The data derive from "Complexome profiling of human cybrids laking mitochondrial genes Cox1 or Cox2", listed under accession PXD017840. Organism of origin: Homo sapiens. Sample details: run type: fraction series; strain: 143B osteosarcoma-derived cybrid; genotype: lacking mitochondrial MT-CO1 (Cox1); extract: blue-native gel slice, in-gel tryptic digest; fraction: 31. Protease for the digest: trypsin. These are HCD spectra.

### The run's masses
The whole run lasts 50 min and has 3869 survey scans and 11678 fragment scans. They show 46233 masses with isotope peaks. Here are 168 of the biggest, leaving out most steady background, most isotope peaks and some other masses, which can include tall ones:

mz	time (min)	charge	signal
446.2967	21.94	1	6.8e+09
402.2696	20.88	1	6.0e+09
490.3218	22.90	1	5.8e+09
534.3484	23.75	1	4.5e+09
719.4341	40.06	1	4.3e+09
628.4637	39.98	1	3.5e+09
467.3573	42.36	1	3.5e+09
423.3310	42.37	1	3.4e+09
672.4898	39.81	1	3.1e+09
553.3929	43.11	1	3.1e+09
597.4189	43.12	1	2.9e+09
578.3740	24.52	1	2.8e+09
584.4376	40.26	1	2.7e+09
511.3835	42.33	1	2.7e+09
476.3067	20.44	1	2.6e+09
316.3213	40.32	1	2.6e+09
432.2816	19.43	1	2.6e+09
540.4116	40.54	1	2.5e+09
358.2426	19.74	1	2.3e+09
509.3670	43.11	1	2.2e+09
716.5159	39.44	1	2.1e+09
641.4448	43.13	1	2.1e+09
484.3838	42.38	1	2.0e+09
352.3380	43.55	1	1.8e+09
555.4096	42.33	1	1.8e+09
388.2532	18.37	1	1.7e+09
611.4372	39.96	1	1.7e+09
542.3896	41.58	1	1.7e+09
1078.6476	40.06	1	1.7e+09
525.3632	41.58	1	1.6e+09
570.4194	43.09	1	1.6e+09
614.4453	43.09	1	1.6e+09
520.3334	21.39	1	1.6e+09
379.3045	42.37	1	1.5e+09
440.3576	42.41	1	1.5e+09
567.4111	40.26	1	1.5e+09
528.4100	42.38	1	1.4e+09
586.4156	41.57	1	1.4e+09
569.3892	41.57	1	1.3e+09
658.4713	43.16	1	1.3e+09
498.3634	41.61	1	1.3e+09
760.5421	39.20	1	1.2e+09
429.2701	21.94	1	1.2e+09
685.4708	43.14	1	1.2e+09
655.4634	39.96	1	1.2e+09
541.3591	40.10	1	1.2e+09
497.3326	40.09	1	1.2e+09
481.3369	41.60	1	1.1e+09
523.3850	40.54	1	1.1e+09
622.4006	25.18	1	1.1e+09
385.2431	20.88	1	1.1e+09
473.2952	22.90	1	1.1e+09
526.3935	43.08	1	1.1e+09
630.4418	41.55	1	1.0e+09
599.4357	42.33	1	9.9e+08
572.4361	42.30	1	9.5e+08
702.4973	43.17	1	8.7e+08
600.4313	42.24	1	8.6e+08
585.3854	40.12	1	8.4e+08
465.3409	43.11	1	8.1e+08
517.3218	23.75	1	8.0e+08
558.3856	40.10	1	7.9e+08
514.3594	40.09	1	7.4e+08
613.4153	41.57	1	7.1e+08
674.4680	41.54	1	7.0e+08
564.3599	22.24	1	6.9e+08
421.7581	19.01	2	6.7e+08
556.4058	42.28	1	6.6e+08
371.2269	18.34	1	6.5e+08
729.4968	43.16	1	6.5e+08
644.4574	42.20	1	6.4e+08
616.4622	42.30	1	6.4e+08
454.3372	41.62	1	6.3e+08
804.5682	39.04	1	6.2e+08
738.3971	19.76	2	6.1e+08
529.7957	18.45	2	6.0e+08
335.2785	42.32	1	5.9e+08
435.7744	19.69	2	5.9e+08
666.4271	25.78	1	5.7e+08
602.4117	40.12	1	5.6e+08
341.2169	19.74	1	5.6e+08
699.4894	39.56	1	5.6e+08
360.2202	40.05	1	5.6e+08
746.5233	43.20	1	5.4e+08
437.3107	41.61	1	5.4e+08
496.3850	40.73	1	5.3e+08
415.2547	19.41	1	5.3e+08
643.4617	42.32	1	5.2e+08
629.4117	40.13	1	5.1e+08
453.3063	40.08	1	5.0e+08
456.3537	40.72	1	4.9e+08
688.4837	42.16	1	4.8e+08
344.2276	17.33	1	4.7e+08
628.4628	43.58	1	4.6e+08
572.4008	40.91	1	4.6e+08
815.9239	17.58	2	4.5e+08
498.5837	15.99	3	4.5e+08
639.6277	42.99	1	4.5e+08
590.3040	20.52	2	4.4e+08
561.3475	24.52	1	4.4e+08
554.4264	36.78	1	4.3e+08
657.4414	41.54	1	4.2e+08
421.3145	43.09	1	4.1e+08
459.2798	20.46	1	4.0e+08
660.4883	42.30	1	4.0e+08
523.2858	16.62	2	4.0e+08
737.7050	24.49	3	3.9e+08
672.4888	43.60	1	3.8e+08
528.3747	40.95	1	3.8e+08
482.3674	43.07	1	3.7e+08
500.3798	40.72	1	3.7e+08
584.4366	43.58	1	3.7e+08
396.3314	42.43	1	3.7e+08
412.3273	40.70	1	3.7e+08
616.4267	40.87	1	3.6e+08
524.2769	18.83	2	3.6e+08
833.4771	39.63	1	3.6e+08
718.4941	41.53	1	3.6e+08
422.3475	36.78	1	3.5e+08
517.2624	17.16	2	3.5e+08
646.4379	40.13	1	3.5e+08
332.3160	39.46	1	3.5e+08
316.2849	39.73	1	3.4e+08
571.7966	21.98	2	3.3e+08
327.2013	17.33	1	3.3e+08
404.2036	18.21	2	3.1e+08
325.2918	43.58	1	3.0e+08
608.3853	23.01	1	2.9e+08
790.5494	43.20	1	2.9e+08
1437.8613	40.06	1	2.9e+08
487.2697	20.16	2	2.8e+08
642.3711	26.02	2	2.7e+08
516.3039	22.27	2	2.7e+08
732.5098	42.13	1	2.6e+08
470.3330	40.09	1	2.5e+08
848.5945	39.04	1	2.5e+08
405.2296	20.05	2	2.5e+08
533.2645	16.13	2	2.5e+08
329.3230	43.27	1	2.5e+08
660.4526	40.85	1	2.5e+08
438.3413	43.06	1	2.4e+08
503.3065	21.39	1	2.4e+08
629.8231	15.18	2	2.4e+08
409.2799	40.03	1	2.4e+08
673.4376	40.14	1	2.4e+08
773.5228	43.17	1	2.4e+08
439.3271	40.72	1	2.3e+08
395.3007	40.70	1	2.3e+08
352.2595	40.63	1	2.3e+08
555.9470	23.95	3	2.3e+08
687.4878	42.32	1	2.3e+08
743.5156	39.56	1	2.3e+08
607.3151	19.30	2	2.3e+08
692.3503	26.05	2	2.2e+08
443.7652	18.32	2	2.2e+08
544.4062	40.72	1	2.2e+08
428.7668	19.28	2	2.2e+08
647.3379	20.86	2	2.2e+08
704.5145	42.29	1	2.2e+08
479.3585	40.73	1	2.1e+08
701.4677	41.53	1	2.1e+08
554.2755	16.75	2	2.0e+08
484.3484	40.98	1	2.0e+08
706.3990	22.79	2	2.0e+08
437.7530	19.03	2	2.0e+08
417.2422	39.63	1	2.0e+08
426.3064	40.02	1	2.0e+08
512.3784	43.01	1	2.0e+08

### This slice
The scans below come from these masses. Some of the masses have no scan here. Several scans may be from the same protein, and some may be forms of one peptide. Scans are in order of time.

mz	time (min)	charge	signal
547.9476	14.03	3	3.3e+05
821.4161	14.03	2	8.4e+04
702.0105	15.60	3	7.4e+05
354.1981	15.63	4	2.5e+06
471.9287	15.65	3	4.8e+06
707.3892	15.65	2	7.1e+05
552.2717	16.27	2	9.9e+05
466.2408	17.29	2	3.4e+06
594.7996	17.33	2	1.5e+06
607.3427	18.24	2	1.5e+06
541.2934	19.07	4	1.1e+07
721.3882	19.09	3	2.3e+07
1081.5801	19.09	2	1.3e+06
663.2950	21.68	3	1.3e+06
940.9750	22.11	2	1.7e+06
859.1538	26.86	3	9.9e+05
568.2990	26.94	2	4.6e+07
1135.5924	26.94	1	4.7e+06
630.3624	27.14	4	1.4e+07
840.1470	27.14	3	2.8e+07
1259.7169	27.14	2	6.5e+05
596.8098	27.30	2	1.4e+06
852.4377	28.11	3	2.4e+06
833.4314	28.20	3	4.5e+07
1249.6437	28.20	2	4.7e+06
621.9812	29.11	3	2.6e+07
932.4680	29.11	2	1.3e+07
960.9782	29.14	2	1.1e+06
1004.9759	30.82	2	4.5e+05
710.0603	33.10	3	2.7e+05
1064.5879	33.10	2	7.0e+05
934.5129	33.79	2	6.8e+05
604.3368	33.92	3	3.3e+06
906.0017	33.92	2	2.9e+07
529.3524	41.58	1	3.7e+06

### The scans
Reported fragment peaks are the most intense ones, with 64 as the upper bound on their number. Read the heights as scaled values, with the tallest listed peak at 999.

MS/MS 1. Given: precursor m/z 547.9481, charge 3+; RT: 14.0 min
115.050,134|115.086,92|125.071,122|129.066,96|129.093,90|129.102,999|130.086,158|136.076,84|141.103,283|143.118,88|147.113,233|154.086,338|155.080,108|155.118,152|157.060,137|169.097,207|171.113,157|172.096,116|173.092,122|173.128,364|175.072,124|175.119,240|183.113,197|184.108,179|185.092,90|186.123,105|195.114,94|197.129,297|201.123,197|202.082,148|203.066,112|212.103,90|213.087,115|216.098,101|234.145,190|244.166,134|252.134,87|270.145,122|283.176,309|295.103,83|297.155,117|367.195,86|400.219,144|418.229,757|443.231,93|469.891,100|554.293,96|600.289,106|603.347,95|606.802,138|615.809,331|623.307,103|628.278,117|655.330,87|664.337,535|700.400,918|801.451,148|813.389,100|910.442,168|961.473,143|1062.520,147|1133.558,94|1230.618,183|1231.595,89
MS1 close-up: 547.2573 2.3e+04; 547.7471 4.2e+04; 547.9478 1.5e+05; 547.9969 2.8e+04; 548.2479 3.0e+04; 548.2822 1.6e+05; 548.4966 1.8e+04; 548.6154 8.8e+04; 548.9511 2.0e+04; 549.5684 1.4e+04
Proposed sequence: LSNPPATC(cam)TPGKPSSK
Probability: 99%
Fragment matches:
y1-H2O+ 129.102
y7+ 700.400
y4+ 418.229
y13++ 664.337
a2+ 173.128
y12++ 615.809
int PGK 283.176
int PA-CO 141.103
y1+ 147.113
int PA 169.097
b2-H2O+ 183.113
b2+ 201.123
y2+ 234.145
y12+ 1230.618
int NP-CO 184.108
y1-NH3+ 130.086
int SN 202.082
y8+ 801.451
y10+ 1062.520
y4-H2O+ 400.219
y9+ 961.473
y12-H2O++ 606.802
int SS-H2O 157.060
int SS 175.072
int PAT 270.145
int AT 173.092
b3-H2O+ 297.155
int PPATC(cam)T 628.278
int PG 155.080
int GK 186.123
int PGKPSS 554.293
y6+ 603.347
int PP 195.114
y11+ 1133.558
y13+++ 443.231
int NP 212.103
int PS 185.092
int PAT-H2O 252.134
y13-H2O++ 655.330
int PPAT 367.195

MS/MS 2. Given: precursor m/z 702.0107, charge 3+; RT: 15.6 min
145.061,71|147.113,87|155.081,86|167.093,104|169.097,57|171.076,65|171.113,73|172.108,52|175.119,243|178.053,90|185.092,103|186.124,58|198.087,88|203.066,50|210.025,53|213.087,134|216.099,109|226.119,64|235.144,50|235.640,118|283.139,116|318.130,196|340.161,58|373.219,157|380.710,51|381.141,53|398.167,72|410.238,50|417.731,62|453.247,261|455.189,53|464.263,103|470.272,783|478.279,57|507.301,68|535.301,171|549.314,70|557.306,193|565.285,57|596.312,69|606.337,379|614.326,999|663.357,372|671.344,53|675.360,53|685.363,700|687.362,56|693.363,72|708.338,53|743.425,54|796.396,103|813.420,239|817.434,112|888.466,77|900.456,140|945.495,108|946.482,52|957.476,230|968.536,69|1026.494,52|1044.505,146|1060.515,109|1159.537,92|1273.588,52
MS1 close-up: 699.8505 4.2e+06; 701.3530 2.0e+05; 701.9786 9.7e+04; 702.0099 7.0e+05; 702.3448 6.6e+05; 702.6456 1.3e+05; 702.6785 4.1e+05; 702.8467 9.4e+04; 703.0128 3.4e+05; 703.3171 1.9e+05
Proposed sequence: GLVH(cam)AAGPGQDSGSQAGSPPTR
Probability: 45%
Could also be: (cam)-GLVHAAGPGQDSGSQAGSPPTR - 25%; another sequence or form - 30%
These differ only in where the modification sits.
Fragment matches, assuming the first:
y6+ 614.326
y4+ 470.272
y7+ 685.363
b6+ 606.337
b7+ 663.357
y4-NH3+ 453.247
y1+ 175.119
y8+ 813.420
y10+ 957.476
y5+ 557.306
b5+ 535.301
y3+ 373.219
y11+ 1044.505
y9+ 900.456
y4++ 235.640
int PGQ 283.139
b9+ 817.434
int SQ 216.099
b11+ 1060.515
b10+ 945.495
b4+ 464.263
int SP 185.092
y8-NH3+ 796.396
y12+ 1159.537
int SQ-H2O 198.087
int GP 155.081
b2+ 171.113
int PGQD 398.167
int SG 145.061
y6-H2O+ 596.312
a5+ 507.301
int AGP 226.119
int GPGQ 340.161
int LVH(cam)A 478.279
y11-H2O+ 1026.494
b14-H2O+ 1273.588
b8++ 380.710
int DS 203.066

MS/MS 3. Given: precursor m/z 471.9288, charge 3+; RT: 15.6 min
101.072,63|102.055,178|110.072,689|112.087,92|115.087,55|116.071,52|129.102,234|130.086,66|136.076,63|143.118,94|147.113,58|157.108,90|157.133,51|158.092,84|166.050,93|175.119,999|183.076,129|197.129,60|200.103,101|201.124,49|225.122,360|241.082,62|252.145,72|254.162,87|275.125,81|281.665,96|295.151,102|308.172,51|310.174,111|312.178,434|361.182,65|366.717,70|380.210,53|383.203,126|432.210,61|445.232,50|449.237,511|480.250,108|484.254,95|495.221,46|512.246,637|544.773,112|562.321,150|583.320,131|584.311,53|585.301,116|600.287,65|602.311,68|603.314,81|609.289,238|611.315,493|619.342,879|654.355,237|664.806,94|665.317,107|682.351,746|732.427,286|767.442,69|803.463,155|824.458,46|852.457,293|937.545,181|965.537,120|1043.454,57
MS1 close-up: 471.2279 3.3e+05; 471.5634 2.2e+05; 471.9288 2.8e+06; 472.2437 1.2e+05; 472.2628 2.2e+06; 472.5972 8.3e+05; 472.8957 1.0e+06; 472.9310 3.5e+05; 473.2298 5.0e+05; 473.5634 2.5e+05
Proposed sequence: RPEEVALGLHHR
Probability: 99%
Fragment matches:
y1+ 175.119
y5+ 619.342
b6+ 682.351
immonium H 110.072
b4+ 512.246
y3+ 449.237
b5+ 611.315
y2+ 312.178
y3++ 225.122
b8+ 852.457
y6+ 732.427
a6+ 654.355
a9+ 937.545
immonium E 102.055
y7+ 803.463
y4+ 562.321
a5+ 583.320
b3+ 383.203
b9+ 965.537
y5++ 310.174
y2-NH3+ 295.151
y4++ 281.665
a4+ 484.254
immonium R-NH3 112.087
y1-H2O+ 157.108
b2+ 254.162
y1-NH3+ 158.092
int HH 275.125
y6++ 366.717
y5-NH3+ 602.311
y3-NH3+ 432.210
int GLH 308.172
int GLHH 445.232
a8+ 824.458
b4-NH3+ 495.221

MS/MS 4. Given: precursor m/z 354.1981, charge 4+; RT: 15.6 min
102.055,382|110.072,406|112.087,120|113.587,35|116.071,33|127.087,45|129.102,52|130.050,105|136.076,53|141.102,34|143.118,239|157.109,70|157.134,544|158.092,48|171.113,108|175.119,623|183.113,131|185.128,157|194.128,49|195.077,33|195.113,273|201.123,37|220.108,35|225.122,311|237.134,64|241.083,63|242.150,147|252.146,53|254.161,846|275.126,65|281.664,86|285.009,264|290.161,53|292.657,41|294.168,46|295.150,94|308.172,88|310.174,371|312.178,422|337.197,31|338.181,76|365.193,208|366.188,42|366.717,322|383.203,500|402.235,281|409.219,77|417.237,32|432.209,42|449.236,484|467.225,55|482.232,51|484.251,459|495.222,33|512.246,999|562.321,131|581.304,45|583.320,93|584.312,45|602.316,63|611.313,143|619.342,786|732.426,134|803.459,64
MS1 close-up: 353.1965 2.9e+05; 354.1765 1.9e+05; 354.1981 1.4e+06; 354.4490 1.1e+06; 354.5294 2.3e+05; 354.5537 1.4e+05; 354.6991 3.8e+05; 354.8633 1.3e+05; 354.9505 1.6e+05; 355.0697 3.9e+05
Same neutral mass as scan 3, in a different charge state and at about the same time. The peaks in common include scan 3's y3++, y4+, y4++, y5+, y5++, y6+, y6++ and y7+.
Proposed sequence: RPEEVALGLHHR
Probability: 99%
Fragment matches:
b4+ 512.246
b2+ 254.161
y5+ 619.342
y1+ 175.119
int AL-CO 157.134
b3+ 383.203
y3+ 449.236
a4+ 484.251
y2+ 312.178
immonium H 110.072
immonium E 102.055
y5++ 310.174
y6++ 366.717
y3++ 225.122
y7++ 402.235
int VA-CO 143.118
b3-H2O+ 365.193
int AL 185.128
int ALG 242.150
b5+ 611.313
y6+ 732.426
y4+ 562.321
immonium R-NH3 112.087
int VA 171.113
y2-NH3+ 295.150
a5+ 583.320
int GLH 308.172
y4++ 281.664
y1-H2O+ 157.109
int HH 275.126
b2-NH3+ 237.134
y7+ 803.459
y5-NH3+ 602.316
y1-NH3+ 158.092
y2-H2O+ 294.168
y3-NH3+ 432.209
b4-NH3+ 495.222

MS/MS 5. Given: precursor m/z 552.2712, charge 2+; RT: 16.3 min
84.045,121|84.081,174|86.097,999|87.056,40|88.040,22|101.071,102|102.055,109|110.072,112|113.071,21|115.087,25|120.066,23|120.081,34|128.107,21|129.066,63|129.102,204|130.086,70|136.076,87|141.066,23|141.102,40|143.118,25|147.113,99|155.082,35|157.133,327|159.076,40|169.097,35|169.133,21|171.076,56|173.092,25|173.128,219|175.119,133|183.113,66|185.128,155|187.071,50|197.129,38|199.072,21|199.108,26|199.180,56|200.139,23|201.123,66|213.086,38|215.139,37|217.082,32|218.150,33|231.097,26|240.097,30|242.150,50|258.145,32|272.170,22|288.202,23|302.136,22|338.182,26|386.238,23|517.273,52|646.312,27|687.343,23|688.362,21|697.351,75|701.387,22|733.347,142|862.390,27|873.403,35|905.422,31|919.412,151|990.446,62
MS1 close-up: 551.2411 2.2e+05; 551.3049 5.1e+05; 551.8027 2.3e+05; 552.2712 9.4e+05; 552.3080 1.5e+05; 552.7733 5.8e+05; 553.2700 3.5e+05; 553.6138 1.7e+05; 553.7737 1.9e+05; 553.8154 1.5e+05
Proposed sequence: LAGESES(fo)NLR
Probability: 85%
Could also be: another sequence or form - 15%
Fragment matches:
immonium L/I 86.097
a2+ 157.133
b2+ 185.128
y8+ 919.412
y6+ 733.347
y1+ 175.119
immonium E-H2O 84.045
immonium E 102.055
int AG-CO 101.071
int AG 129.066
y9+ 990.446
y4+ 517.273
b3+ 242.150
int GE 187.071
immonium N 87.056
int GE-CO 159.076
int ES 217.082
y5+ 646.312
y7+ 862.390
y2+ 288.202
int ES-H2O 199.072

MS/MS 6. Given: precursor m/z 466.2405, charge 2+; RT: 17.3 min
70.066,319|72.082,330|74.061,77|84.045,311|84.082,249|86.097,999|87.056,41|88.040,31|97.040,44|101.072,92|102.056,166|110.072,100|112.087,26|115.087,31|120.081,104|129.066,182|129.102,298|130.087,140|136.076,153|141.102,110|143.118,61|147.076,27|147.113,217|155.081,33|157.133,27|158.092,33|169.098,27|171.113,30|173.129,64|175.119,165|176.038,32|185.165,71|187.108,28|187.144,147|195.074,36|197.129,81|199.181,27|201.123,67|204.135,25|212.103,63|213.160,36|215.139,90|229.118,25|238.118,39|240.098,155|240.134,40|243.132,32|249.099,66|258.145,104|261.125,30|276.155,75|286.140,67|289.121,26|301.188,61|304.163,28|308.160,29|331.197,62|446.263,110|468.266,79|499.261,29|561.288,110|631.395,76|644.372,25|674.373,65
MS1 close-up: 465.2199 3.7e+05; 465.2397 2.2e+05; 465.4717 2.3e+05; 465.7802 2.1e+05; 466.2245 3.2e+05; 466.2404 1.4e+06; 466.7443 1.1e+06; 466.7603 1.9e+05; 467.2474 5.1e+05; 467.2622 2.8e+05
Proposed sequence: EQLDGLEK
Probability: 99%
Fragment matches:
immonium L/I 86.097
immonium E-H2O 84.045
y1-H2O+ 129.102
immonium K-NH3 84.082
y1+ 147.113
a1+ 102.056
b2-H2O+ 240.098
y1-NH3+ 130.087
y4+ 446.263
y5+ 561.288
y2-H2O+ 258.145
immonium Q 101.072
y2+ 276.155
int LDG 286.140
y6+ 674.373
immonium D 88.040

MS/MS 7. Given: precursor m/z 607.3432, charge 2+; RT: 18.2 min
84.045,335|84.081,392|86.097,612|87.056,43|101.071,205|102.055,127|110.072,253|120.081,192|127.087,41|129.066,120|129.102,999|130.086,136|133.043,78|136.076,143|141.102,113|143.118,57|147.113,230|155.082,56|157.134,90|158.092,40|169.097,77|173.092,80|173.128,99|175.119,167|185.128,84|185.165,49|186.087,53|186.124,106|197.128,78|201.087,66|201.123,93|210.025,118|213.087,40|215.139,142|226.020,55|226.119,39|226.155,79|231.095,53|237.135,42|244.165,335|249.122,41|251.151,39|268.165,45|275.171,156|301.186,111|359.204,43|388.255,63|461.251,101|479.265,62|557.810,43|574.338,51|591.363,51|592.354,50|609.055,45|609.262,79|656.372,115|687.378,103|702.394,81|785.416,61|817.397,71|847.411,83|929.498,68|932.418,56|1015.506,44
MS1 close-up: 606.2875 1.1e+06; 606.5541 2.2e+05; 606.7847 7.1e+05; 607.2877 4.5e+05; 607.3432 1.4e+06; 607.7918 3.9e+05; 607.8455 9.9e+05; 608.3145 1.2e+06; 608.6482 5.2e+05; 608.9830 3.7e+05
Proposed sequence: VK(cam)GDVDVSLPK
Probability: 20%
Could also be: (cam)-VKGDVDVSLPK - 10%; VKGD(cam)VDVSLPK - 5%; VKGDVD(cam)VSLPK - 5%; another sequence or form - 60%
These differ only in where the modification sits.
Fragment matches, assuming the first:
y1-H2O+ 129.102
immonium L/I 86.097
immonium K-NH3 84.081
y2+ 244.165
y1+ 147.113
y1-NH3+ 130.086
y2-H2O+ 226.155
y9+ 929.498
b2-NH3+ 268.165
y10++ 557.810

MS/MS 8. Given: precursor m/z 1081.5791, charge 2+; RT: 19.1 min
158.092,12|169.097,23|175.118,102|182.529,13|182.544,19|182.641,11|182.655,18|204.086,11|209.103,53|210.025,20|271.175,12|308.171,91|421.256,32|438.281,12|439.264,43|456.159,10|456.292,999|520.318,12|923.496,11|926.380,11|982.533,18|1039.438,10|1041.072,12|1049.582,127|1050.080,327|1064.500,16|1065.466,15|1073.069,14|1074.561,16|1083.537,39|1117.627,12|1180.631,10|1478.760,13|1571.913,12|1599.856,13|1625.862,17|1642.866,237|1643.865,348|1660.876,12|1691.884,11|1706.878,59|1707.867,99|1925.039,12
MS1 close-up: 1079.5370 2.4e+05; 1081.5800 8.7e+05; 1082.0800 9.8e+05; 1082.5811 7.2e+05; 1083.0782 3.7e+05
Proposed sequence: AHVIVM(ox)AATNRPNSIDPALR
Probability: 90%
Fragment matches:
y4+ 456.292
b16-CH4SO+ isotope 1643.865
b16-CH4SO+ 1642.866
p-CH4SO++ 1049.582
y1+ 175.118
b16+ isotope 1707.867
b3+ 308.171
b16+ 1706.878
b2+ 209.103
y4-NH3+ 439.264
b4+ 421.256
int PA 169.097
y9+ 982.533
p-NH3++ 1073.069
b14+ 1478.760
y4-H2O+ 438.281
y2-NH3+ 271.175
y1-NH3+ 158.092
b5+ 520.318
b11+ 1180.631

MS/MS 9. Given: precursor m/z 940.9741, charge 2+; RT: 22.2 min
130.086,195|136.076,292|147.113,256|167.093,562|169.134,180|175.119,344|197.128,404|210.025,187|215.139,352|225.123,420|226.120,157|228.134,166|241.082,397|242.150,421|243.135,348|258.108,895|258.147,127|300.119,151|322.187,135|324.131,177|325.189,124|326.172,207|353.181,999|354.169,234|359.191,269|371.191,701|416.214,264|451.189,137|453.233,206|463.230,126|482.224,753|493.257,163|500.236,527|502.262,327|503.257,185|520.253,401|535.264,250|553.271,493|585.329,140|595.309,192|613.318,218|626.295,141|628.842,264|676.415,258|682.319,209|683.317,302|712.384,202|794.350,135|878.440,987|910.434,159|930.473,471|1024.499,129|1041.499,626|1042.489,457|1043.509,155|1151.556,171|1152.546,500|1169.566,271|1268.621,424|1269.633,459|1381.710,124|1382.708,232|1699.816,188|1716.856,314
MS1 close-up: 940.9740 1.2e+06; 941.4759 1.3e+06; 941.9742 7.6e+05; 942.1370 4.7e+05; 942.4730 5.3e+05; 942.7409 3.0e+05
Proposed sequence: ELQELVQYPVEH(cam)PDK
Probability: 40%
Could also be: ELQELVQYPVEHPD(cam)K - 35%; another sequence or form - 25%
These differ only in where the modification sits.
Fragment matches, assuming the first:
b3-H2O+ 353.181
y7+ 878.440
int QE 258.108
b4-H2O+ 482.224
b3+ 371.191
y8+ 1041.499
b4+ 500.236
y9-NH3+ 1152.546
y4+ 553.271
y10+ isotope 1269.633
y10+ 1268.621
int LQ 242.150
b2-H2O+ 225.123
int PV 197.128
int PVEH(cam) 520.253
a2+ 215.139
b2+ 243.135
b14-H2O+ 1716.856
immonium Y 136.076
y9+ 1169.566
y3+ 359.191
y1+ 147.113
y4-H2O+ 535.264
b3-NH3+ 354.169
b5+ 613.318
y5+ 682.319
int PVE 326.172
b6+ 712.384
y1-NH3+ 130.086
b5-H2O+ 595.309
int PV-CO 169.134
int EH(cam) 324.131
y9-H2O+ 1151.556
int VQ 228.134
y10-NH3++ 626.295
y11+ 1381.710

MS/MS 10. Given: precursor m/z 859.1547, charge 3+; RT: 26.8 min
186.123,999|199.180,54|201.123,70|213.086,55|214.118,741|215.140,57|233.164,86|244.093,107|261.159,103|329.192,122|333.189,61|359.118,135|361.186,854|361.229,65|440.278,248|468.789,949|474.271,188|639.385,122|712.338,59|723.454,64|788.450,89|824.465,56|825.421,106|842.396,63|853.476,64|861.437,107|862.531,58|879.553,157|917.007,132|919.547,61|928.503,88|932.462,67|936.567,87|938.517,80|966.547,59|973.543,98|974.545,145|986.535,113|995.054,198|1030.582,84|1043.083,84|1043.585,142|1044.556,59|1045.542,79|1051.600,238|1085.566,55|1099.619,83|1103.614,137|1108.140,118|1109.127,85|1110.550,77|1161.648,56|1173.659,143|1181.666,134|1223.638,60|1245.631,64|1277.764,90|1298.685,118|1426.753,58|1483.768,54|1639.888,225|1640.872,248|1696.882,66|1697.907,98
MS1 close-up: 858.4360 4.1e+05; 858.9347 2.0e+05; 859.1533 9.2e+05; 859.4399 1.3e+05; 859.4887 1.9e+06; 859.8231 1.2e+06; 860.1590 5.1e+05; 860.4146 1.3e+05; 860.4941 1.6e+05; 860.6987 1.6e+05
Proposed sequence: NVFIIGATNRPDIID(cam)PAILRPGR
Probability: 25%
Could also be: another sequence or form - 75%
Fragment matches:
a2+ 186.123
b3+ 361.186
b2+ 214.118
y8++ 440.278
y9+ 1051.600
y18++ 995.054
b4+ 474.271
y8+ 879.553
y19-NH3++ isotope 1043.585
y21++ 1181.666
y3+ 329.192
y11++ 639.385
y20++ 1108.140
b12+ 1298.685
y18-NH3++ 986.535
int FI 261.159
y11+ 1277.764
int FI-CO 233.164
y19-NH3++ 1043.083
y20-NH3++ 1099.619
b15+ 1696.882
p-NH3+++ 853.476
a3+ 333.189
y17++ 966.547
y8-NH3+ 862.531
int PD 213.086

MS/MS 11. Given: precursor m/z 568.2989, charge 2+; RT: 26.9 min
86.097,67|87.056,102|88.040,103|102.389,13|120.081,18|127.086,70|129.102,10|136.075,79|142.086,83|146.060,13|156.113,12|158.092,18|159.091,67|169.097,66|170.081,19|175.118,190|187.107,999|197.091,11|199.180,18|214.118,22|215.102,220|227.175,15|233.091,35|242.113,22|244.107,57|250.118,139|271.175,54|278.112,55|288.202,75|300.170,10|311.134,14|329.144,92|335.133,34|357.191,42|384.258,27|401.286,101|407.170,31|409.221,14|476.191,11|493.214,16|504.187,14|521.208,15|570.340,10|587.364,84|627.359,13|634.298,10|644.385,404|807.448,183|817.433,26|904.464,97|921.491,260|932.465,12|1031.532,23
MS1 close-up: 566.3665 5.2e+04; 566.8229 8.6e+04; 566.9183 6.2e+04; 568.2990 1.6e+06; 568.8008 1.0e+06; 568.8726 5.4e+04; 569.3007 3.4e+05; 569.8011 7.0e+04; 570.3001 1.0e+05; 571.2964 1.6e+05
Proposed sequence: DVNYGWIIR
Probability: 99%
Fragment matches:
a2+ 187.107
y5+ 644.385
y7+ 921.491
b2+ 215.102
y1+ 175.118
y6+ 807.448
int NY-CO 250.118
a1+ 88.040
immonium N 87.056
y3+ 401.286
y7-NH3+ 904.464
b3+ 329.144
y4+ 587.364
immonium Y 136.075
y2+ 288.202
immonium L/I 86.097
immonium W 159.091
int GW 244.107
int NY 278.112
y2-NH3+ 271.175
int GWI 357.191
int NYG 335.133
int YGW 407.170
y3-NH3+ 384.258
int VN 214.118
int II-CO 199.180
y1-NH3+ 158.092
int II 227.175
b3-H2O+ 311.134
y5-NH3+ 627.359
b2-H2O+ 197.091
int WI 300.170
y4-NH3+ 570.340

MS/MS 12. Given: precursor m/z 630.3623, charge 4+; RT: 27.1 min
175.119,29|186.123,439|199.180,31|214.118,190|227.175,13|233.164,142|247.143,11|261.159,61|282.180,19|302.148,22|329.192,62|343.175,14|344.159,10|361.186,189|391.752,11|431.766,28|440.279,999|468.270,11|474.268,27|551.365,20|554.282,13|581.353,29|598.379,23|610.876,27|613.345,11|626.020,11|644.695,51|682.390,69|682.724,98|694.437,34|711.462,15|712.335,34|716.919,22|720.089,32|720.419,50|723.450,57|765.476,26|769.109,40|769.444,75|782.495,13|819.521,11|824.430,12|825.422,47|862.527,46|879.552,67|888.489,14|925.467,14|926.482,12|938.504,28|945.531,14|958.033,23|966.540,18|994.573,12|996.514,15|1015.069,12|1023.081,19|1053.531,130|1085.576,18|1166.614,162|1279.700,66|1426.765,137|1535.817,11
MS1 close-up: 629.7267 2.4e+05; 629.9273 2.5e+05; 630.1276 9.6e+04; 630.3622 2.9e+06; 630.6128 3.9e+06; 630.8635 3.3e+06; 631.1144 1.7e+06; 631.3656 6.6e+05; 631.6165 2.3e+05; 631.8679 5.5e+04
Proposed sequence: NVFIIGATNRPDIIDPAILRPGR
Probability: 99%
Fragment matches:
y8++ 440.279
a2+ 186.123
b2+ 214.118
b3+ 361.186
int FI-CO 233.164
y19+++ isotope 682.724
y21+++ isotope 769.444
y19+++ 682.390
y8+ 879.552
y3+ 329.192
int FI 261.159
y18+++ 644.695
y20+++ isotope 720.419
y8-NH3+ 862.527
y21+++ 769.109
y6-NH3+ 694.437
y20+++ 720.089
int II-CO 199.180
y5-NH3+ 581.353
y1+ 175.119
y8-NH3++ 431.766
y11++ 610.876
b4+ 474.268
y7-NH3+ 765.476
y5+ 598.379
y18-NH3++ 958.033
y13++ 716.919
int PAILR 551.365
y19++ 1023.081
int PAI 282.180
y18++ 966.540
y6+ 711.462
b3-H2O+ 343.175
int PDIID 554.282
int II 227.175
y7+ 782.495
y9+ 994.573
y4-NH3+ 468.270
y7++ 391.752
int VF 247.143
b3-NH3+ 344.159

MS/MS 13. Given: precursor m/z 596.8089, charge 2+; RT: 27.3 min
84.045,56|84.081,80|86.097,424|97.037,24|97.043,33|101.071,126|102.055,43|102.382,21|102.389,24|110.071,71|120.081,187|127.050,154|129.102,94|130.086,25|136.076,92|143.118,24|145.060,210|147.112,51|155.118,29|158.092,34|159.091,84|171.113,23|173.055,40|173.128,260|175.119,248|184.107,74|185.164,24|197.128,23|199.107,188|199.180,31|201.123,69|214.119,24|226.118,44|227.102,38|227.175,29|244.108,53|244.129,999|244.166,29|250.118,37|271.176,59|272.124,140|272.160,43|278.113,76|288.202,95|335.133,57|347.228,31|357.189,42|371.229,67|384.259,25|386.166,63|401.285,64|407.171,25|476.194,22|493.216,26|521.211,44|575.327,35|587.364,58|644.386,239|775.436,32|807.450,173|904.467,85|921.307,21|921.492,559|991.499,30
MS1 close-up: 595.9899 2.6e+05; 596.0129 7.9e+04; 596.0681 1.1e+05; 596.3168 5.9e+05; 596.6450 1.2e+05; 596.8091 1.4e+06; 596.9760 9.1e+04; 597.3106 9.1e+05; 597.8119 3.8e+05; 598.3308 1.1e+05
Compared with scan 11, this peptide measures about 57.02 Da heavier. Recurring here: that scan's y1+, y2+, y3+, y4+, y5+, y6+ and y7+. Moved by the same mass: that scan's b2+ to 272.124, b3+ to 386.166.
Proposed sequence: (cam)-DVNYGWIIR
Probability: 65%
Could also be: D(cam)VNYGWIIR - 25%
These differ only in where the modification sits.
Fragment matches, assuming the first:
a2+ 244.129
y7+ 921.492
immonium L/I 86.097
y1+ 175.119
y5+ 644.386
a1+ 145.060
y6+ 807.450
b2+ 272.124
y2+ 288.202
immonium Y 136.076
y7-NH3+ 904.467
immonium W 159.091
int NY 278.113
y3+ 401.285
b3+ 386.166
y2-NH3+ 271.176
y4+ 587.364
int NYG 335.133
int GW 244.108
int NYGW 521.211
int GWI 357.189
b1+ 173.055
int NY-CO 250.118
y1-NH3+ 158.092
int II-CO 199.180
int II 227.175
y3-NH3+ 384.259
int YGW 407.171
int VN 214.119

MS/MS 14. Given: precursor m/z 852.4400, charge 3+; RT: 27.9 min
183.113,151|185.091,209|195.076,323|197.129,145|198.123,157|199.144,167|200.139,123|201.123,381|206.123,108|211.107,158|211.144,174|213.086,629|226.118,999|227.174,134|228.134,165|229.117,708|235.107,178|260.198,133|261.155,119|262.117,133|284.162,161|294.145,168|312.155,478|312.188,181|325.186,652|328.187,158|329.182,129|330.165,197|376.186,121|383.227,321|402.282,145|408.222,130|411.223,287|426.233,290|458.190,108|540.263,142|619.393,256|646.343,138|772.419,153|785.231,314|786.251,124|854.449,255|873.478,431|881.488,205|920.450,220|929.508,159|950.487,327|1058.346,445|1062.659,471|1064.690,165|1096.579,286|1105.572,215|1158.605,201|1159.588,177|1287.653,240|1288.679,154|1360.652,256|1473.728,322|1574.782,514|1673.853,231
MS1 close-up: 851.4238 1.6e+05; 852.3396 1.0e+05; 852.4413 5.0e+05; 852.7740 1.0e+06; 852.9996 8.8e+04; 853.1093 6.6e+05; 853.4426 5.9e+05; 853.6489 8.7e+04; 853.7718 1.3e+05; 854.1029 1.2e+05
Proposed sequence: ETVVEVPQVTWED(cam)IGGLEDVKR
Probability: 35%
Could also be: another sequence or form - 65%
Fragment matches:
int VPQ 325.186
b2-H2O+ 213.086
y13+ 1574.782
b3-H2O+ 312.155
y8+ 873.478
y12+ 1473.728
int PQVT 426.233
b4-H2O+ 411.223
y11+ 1287.653
y14+ 1673.853
y10+ 1158.605
b3+ 330.165
int IGG 228.134
int VVE 328.187
y3+ 402.282
b5-H2O+ 540.263
y5+ 646.343
int QVT 329.182

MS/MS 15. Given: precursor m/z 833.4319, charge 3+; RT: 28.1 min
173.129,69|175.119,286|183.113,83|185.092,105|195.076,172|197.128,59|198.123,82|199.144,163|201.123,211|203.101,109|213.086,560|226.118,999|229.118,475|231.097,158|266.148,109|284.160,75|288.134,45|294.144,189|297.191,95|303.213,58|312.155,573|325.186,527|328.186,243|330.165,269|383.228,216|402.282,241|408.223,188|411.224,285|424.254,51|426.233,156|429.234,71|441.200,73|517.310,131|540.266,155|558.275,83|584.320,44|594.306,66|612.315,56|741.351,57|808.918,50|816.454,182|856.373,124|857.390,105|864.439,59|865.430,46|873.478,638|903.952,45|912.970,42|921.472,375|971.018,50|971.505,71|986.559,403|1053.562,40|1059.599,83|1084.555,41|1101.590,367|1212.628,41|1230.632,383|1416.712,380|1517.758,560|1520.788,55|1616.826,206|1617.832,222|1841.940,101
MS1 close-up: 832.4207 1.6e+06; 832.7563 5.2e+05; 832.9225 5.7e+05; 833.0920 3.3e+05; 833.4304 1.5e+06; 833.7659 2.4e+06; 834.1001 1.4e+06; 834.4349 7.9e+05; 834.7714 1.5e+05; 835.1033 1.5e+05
Proposed sequence: ETVVEVPQVTWEDIGGLEDVKR
Probability: 99%
Fragment matches:
int PQ 226.118
y8+ 873.478
b3-H2O+ 312.155
b2-H2O+ 213.086
y13+ 1517.758
int VPQ 325.186
int VE 229.118
y9+ 986.559
y11+ 1230.632
y12+ 1416.712
y16++ 921.472
y10+ 1101.590
y1+ 175.119
b4-H2O+ 411.224
b3+ 330.165
int VVE 328.186
y3+ 402.282
y14+ isotope 1617.832
int TV 201.123
y14+ 1616.826
y7+ 816.454
int VV 199.144
b2+ 231.097
int PQVT 426.233
b5-H2O+ 540.266
y4+ 517.310
a2+ 203.101
y16+ 1841.940
int TV-H2O 183.113
b5+ 558.275
int PQ-CO 198.123
b4+ 429.234
int TV-CO 173.129
int VP 197.128
b8-H2O+ 864.439
y2+ 303.213
int PQVTWE 741.351
int PQVTW 612.315
int VPQV 424.254
y14++ 808.918
b8-NH3+ 865.430
int TW 288.134
y11-H2O+ 1212.628
y10-NH3+ 1084.555

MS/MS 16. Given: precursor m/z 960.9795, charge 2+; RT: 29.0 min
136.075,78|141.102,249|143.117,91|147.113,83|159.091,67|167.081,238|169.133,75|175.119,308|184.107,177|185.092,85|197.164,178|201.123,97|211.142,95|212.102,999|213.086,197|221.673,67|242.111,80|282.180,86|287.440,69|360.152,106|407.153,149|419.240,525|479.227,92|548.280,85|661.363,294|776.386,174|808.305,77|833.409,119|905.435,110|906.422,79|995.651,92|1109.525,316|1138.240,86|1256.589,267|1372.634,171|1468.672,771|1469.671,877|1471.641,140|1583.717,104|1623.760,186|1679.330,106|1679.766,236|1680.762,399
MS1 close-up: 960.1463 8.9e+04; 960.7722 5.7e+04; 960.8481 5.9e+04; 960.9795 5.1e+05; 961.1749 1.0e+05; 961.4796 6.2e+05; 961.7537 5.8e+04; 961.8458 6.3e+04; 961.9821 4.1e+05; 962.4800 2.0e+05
Proposed sequence: KIPNPDFFE(cam)DLEPFR
Probability: 30%
Could also be: KIPNPDFFED(cam)LEPFR - 30%; another sequence or form - 40%
These differ only in where the modification sits.
Fragment matches, assuming the first:
y11+ isotope 1469.671
y11+ 1468.672
y3+ 419.240
y13+ isotope 1680.762
y8+ 1109.525
y1+ 175.119
y5+ 661.363
y9+ 1256.589
y13+ 1679.766
y6+ 776.386
int PDF 360.152
y4+ 548.280

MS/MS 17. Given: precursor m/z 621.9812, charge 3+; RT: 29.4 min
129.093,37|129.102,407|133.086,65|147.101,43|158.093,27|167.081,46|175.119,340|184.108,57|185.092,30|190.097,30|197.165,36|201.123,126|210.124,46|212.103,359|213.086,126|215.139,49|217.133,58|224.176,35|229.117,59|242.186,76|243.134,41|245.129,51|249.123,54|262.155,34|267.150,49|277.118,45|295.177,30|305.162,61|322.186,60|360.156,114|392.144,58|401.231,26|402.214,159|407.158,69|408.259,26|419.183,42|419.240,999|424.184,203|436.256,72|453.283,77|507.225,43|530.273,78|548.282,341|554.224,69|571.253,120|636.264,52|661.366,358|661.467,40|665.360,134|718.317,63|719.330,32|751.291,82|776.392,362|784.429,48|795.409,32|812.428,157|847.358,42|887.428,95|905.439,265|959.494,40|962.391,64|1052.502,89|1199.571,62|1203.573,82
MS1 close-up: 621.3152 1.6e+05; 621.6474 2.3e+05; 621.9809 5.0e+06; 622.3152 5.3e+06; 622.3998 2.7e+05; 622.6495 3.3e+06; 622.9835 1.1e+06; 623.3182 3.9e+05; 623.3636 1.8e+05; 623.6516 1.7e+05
Proposed sequence: KIPNPDFFEDLEPFR
Probability: 99%
Fragment matches:
y3+ 419.240
y6+ 776.392
int PN 212.103
y5+ 661.366
y4+ 548.282
y1+ 175.119
y7+ 905.439
int FFE 424.184
y3-NH3+ 402.214
b7+ 812.428
b6+ 665.360
int PD 213.086
int DL-CO 201.123
int PNPDF 571.253
int PDF 360.156
y7-H2O+ 887.428
y8+ 1052.502
b10+ 1203.573
int PDFFED 751.291
y4-H2O+ 530.273
b4+ 453.283
b2+ 242.186
b4-NH3+ 436.256
int PNPDFF 718.317
y9+ 1199.571
y2-NH3+ 305.162
y2+ 322.186
int DL 229.117
int PF-CO 217.133
int FED 392.144
int PN-CO 184.108
int FE-CO 249.123
int PDFFE 636.264
int PF 245.129
int LE-CO 215.139
a7+ 784.429
y3++ 210.124
int FE 277.118
int PDFF 507.225
int LE 243.134
b8+ 959.494
b2-H2O+ 224.176
b7-NH3+ 795.409
int PD-CO 185.092
y1-NH3+ 158.093
y3-H2O+ 401.231

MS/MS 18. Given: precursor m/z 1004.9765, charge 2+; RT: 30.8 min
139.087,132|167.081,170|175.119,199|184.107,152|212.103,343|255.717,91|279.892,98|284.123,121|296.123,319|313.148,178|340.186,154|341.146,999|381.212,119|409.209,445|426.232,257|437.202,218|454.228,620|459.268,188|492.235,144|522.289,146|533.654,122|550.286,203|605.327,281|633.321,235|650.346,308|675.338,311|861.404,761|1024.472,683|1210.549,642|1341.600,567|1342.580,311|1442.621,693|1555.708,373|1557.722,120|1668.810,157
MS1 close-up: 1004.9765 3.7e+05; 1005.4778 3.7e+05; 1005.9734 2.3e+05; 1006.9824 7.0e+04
Proposed sequence: (cam)-GPELLTMW(ox)FGESEANVR
Probability: 70%
Could also be: another sequence or form - 30%
Fragment matches:
b3+ 341.146
y8+ 861.404
y12+ 1442.621
y10+ 1210.549
b4+ 454.228
y11+ 1341.600
y13+ 1555.708
b2+ 212.103
y6+ 675.338
b6-H2O+ 650.346
a4+ 426.232
y1+ 175.119
y4+ 459.268
a3+ 313.148
y14+ 1668.810
int PEL 340.186
a2+ 184.107

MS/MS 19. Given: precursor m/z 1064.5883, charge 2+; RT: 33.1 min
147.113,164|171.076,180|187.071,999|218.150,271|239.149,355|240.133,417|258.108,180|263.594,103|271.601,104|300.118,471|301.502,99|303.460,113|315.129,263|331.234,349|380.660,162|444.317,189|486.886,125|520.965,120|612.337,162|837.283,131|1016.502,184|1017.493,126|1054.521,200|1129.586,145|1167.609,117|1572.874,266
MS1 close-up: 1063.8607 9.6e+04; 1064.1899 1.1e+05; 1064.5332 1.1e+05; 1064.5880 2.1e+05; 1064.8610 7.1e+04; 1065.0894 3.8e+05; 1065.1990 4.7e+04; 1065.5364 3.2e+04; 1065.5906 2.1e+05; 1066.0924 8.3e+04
Proposed sequence: (ac)-AGEQKPSSNLLEQFILLAK
Probability: 99%
Fragment matches:
b3+ 300.118
y3+ 331.234
y2+ 218.150
int GEQ 315.129
b10+ 1054.521
y4+ 444.317
b2+ 171.076
y1+ 147.113
int PSSNLL 612.337
b11+ 1167.609

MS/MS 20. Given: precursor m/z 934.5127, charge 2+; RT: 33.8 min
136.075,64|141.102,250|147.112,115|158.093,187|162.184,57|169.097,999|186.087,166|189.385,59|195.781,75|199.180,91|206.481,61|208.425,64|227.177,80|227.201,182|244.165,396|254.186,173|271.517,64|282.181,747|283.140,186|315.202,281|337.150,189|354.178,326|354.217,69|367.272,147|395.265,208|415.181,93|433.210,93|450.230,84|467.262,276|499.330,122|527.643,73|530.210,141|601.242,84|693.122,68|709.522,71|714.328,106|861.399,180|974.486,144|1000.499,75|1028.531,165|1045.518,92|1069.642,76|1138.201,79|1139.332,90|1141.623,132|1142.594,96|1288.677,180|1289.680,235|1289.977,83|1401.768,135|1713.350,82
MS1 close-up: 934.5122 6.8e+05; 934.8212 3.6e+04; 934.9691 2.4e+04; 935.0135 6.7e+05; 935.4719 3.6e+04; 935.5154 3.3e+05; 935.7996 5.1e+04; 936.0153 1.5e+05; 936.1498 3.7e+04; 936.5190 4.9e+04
Proposed sequence: NAPAIIFIDELD(cam)AIAPK
Probability: 30%
Could also be: NAPAIIFID(cam)ELDAIAPK - 25%; NAPAIIFIDE(cam)LDAIAPK - 20%; another sequence or form - 25%
These differ only in where the modification sits.
Fragment matches, assuming the first:
int PAI 282.181
y2+ 244.165
b4+ 354.178
y3+ 315.202
b5+ 467.262
y11+ isotope 1289.680
int PAII 395.265
b4-NH3+ 337.150
a2+ 158.093
b3+ 283.140
y11+ 1288.677
b2+ 186.087
y9+ 1028.531
int DELD(cam) 530.210
y12+ 1401.768
y10+ 1141.623
y5+ 499.330
y1+ 147.112
int ELD(cam) 415.181
b5-NH3+ 450.230

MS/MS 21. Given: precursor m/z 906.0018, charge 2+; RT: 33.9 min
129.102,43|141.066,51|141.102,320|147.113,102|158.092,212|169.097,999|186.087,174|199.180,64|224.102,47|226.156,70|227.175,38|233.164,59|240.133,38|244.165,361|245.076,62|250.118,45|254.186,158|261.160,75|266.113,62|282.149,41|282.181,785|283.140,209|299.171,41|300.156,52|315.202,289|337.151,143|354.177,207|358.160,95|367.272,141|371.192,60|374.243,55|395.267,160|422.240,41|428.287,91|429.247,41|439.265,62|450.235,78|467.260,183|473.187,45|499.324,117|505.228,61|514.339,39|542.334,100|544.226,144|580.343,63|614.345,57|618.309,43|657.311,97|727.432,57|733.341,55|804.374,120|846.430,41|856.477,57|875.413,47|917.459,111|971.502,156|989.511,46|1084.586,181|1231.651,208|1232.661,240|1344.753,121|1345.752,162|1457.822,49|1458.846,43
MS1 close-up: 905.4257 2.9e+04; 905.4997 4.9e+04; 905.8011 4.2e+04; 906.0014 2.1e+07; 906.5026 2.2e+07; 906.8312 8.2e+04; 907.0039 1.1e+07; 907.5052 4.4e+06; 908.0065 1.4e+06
Proposed sequence: NAPAIIFIDELDAIAPK
Probability: 99%
Fragment matches:
int PAI 282.181
y2+ 244.165
y3+ 315.202
y11+ isotope 1232.661
a2+ 158.092
b3+ 283.140
y11+ 1231.651
b4+ 354.177
b5+ 467.260
b2+ 186.087
int PAII 395.267
y9+ 971.502
b4-NH3+ 337.151
y5+ 499.324
y1+ 147.113
int PAIIF 542.334
int IDE 358.160
y4+ 428.287
b5-NH3+ 450.235
y2-H2O+ 226.156
b6+ 580.343
a5+ 439.265
b3-NH3+ 266.113
int FIDE 505.228
int DAIA 371.192
y6+ 614.345
y7+ 727.432
y8+ 856.477
int IIF 374.243
int LDA 300.156
y13+ 1457.822
int DELD 473.187
y1-H2O+ 129.102
int APA 240.133

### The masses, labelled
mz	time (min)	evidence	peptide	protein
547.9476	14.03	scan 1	LSNPPATC(cam)TPGKPSSK	TAPT1
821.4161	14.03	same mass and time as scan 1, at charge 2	LSNPPATC(cam)TPGKPSSK	TAPT1
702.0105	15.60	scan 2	GLVH(cam)AAGPGQDSGSQAGSPPTR (only a guess)	CCDC51, if the peptide is right
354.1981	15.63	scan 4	RPEEVALGLHHR	CCDC51
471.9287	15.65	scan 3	RPEEVALGLHHR	CCDC51
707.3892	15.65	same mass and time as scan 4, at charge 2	RPEEVALGLHHR	CCDC51
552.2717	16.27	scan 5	LAGESES(fo)NLR	VCP
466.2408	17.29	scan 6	EQLDGLEK	CCDC51
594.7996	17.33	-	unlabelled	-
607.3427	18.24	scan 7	VK(cam)GDVDVSLPK (only a guess)	AHNAK, if the peptide is right
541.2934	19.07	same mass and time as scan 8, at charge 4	AHVIVM(ox)AATNRPNSIDPALR	VCP
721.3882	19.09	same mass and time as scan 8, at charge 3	AHVIVM(ox)AATNRPNSIDPALR	VCP
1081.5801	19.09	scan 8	AHVIVM(ox)AATNRPNSIDPALR	VCP
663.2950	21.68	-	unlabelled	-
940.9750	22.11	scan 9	ELQELVQYPVEH(cam)PDK (only a guess)	VCP, if the peptide is right
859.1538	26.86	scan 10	NVFIIGATNRPDIID(cam)PAILRPGR (only a guess)	VCP, if the peptide is right
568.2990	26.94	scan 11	DVNYGWIIR	MT-CYB
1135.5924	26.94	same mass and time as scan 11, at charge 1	DVNYGWIIR	MT-CYB
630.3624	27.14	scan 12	NVFIIGATNRPDIIDPAILRPGR	VCP
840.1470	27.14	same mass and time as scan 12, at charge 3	NVFIIGATNRPDIIDPAILRPGR	VCP
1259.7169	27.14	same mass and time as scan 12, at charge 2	NVFIIGATNRPDIIDPAILRPGR	VCP
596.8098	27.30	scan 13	(cam)-DVNYGWIIR (site uncertain)	MT-CYB
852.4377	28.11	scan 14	ETVVEVPQVTWED(cam)IGGLEDVKR (only a guess)	VCP, if the peptide is right
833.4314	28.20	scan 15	ETVVEVPQVTWEDIGGLEDVKR	VCP
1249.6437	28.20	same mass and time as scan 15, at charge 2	ETVVEVPQVTWEDIGGLEDVKR	VCP
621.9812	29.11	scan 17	KIPNPDFFEDLEPFR	CANX
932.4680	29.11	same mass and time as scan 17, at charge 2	KIPNPDFFEDLEPFR	CANX
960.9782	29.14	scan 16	KIPNPDFFE(cam)DLEPFR (only a guess)	CANX, if the peptide is right
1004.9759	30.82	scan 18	(cam)-GPELLTMW(ox)FGESEANVR (uncertain)	VCP, if the peptide is right
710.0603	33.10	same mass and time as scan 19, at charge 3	(ac)-AGEQKPSSNLLEQFILLAK	COPS7B
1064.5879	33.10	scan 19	(ac)-AGEQKPSSNLLEQFILLAK	COPS7B
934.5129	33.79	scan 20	NAPAIIFIDELD(cam)AIAPK (only a guess)	VCP, if the peptide is right
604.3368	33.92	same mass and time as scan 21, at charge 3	NAPAIIFIDELDAIAPK	VCP
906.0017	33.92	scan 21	NAPAIIFIDELDAIAPK	VCP
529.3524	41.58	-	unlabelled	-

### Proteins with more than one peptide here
- Scans 3, 4 and 6: 2 peptides of Mitochondrial potassium channel (CCDC51, Q96ER9). These scans cover residues 48-59 and 322-329 of its 411 residues. Scan 2 may belong here too.
- Scans 5, 8, 12, 15 and 21: 5 peptides of Transitional endoplasmic reticulum ATPase (VCP, P55072). These scans cover residues 278-287, 296-312, 339-358, 466-487 and 616-638 of its 806 residues. Scans 9, 10, 14, 18 and 20 may belong here too.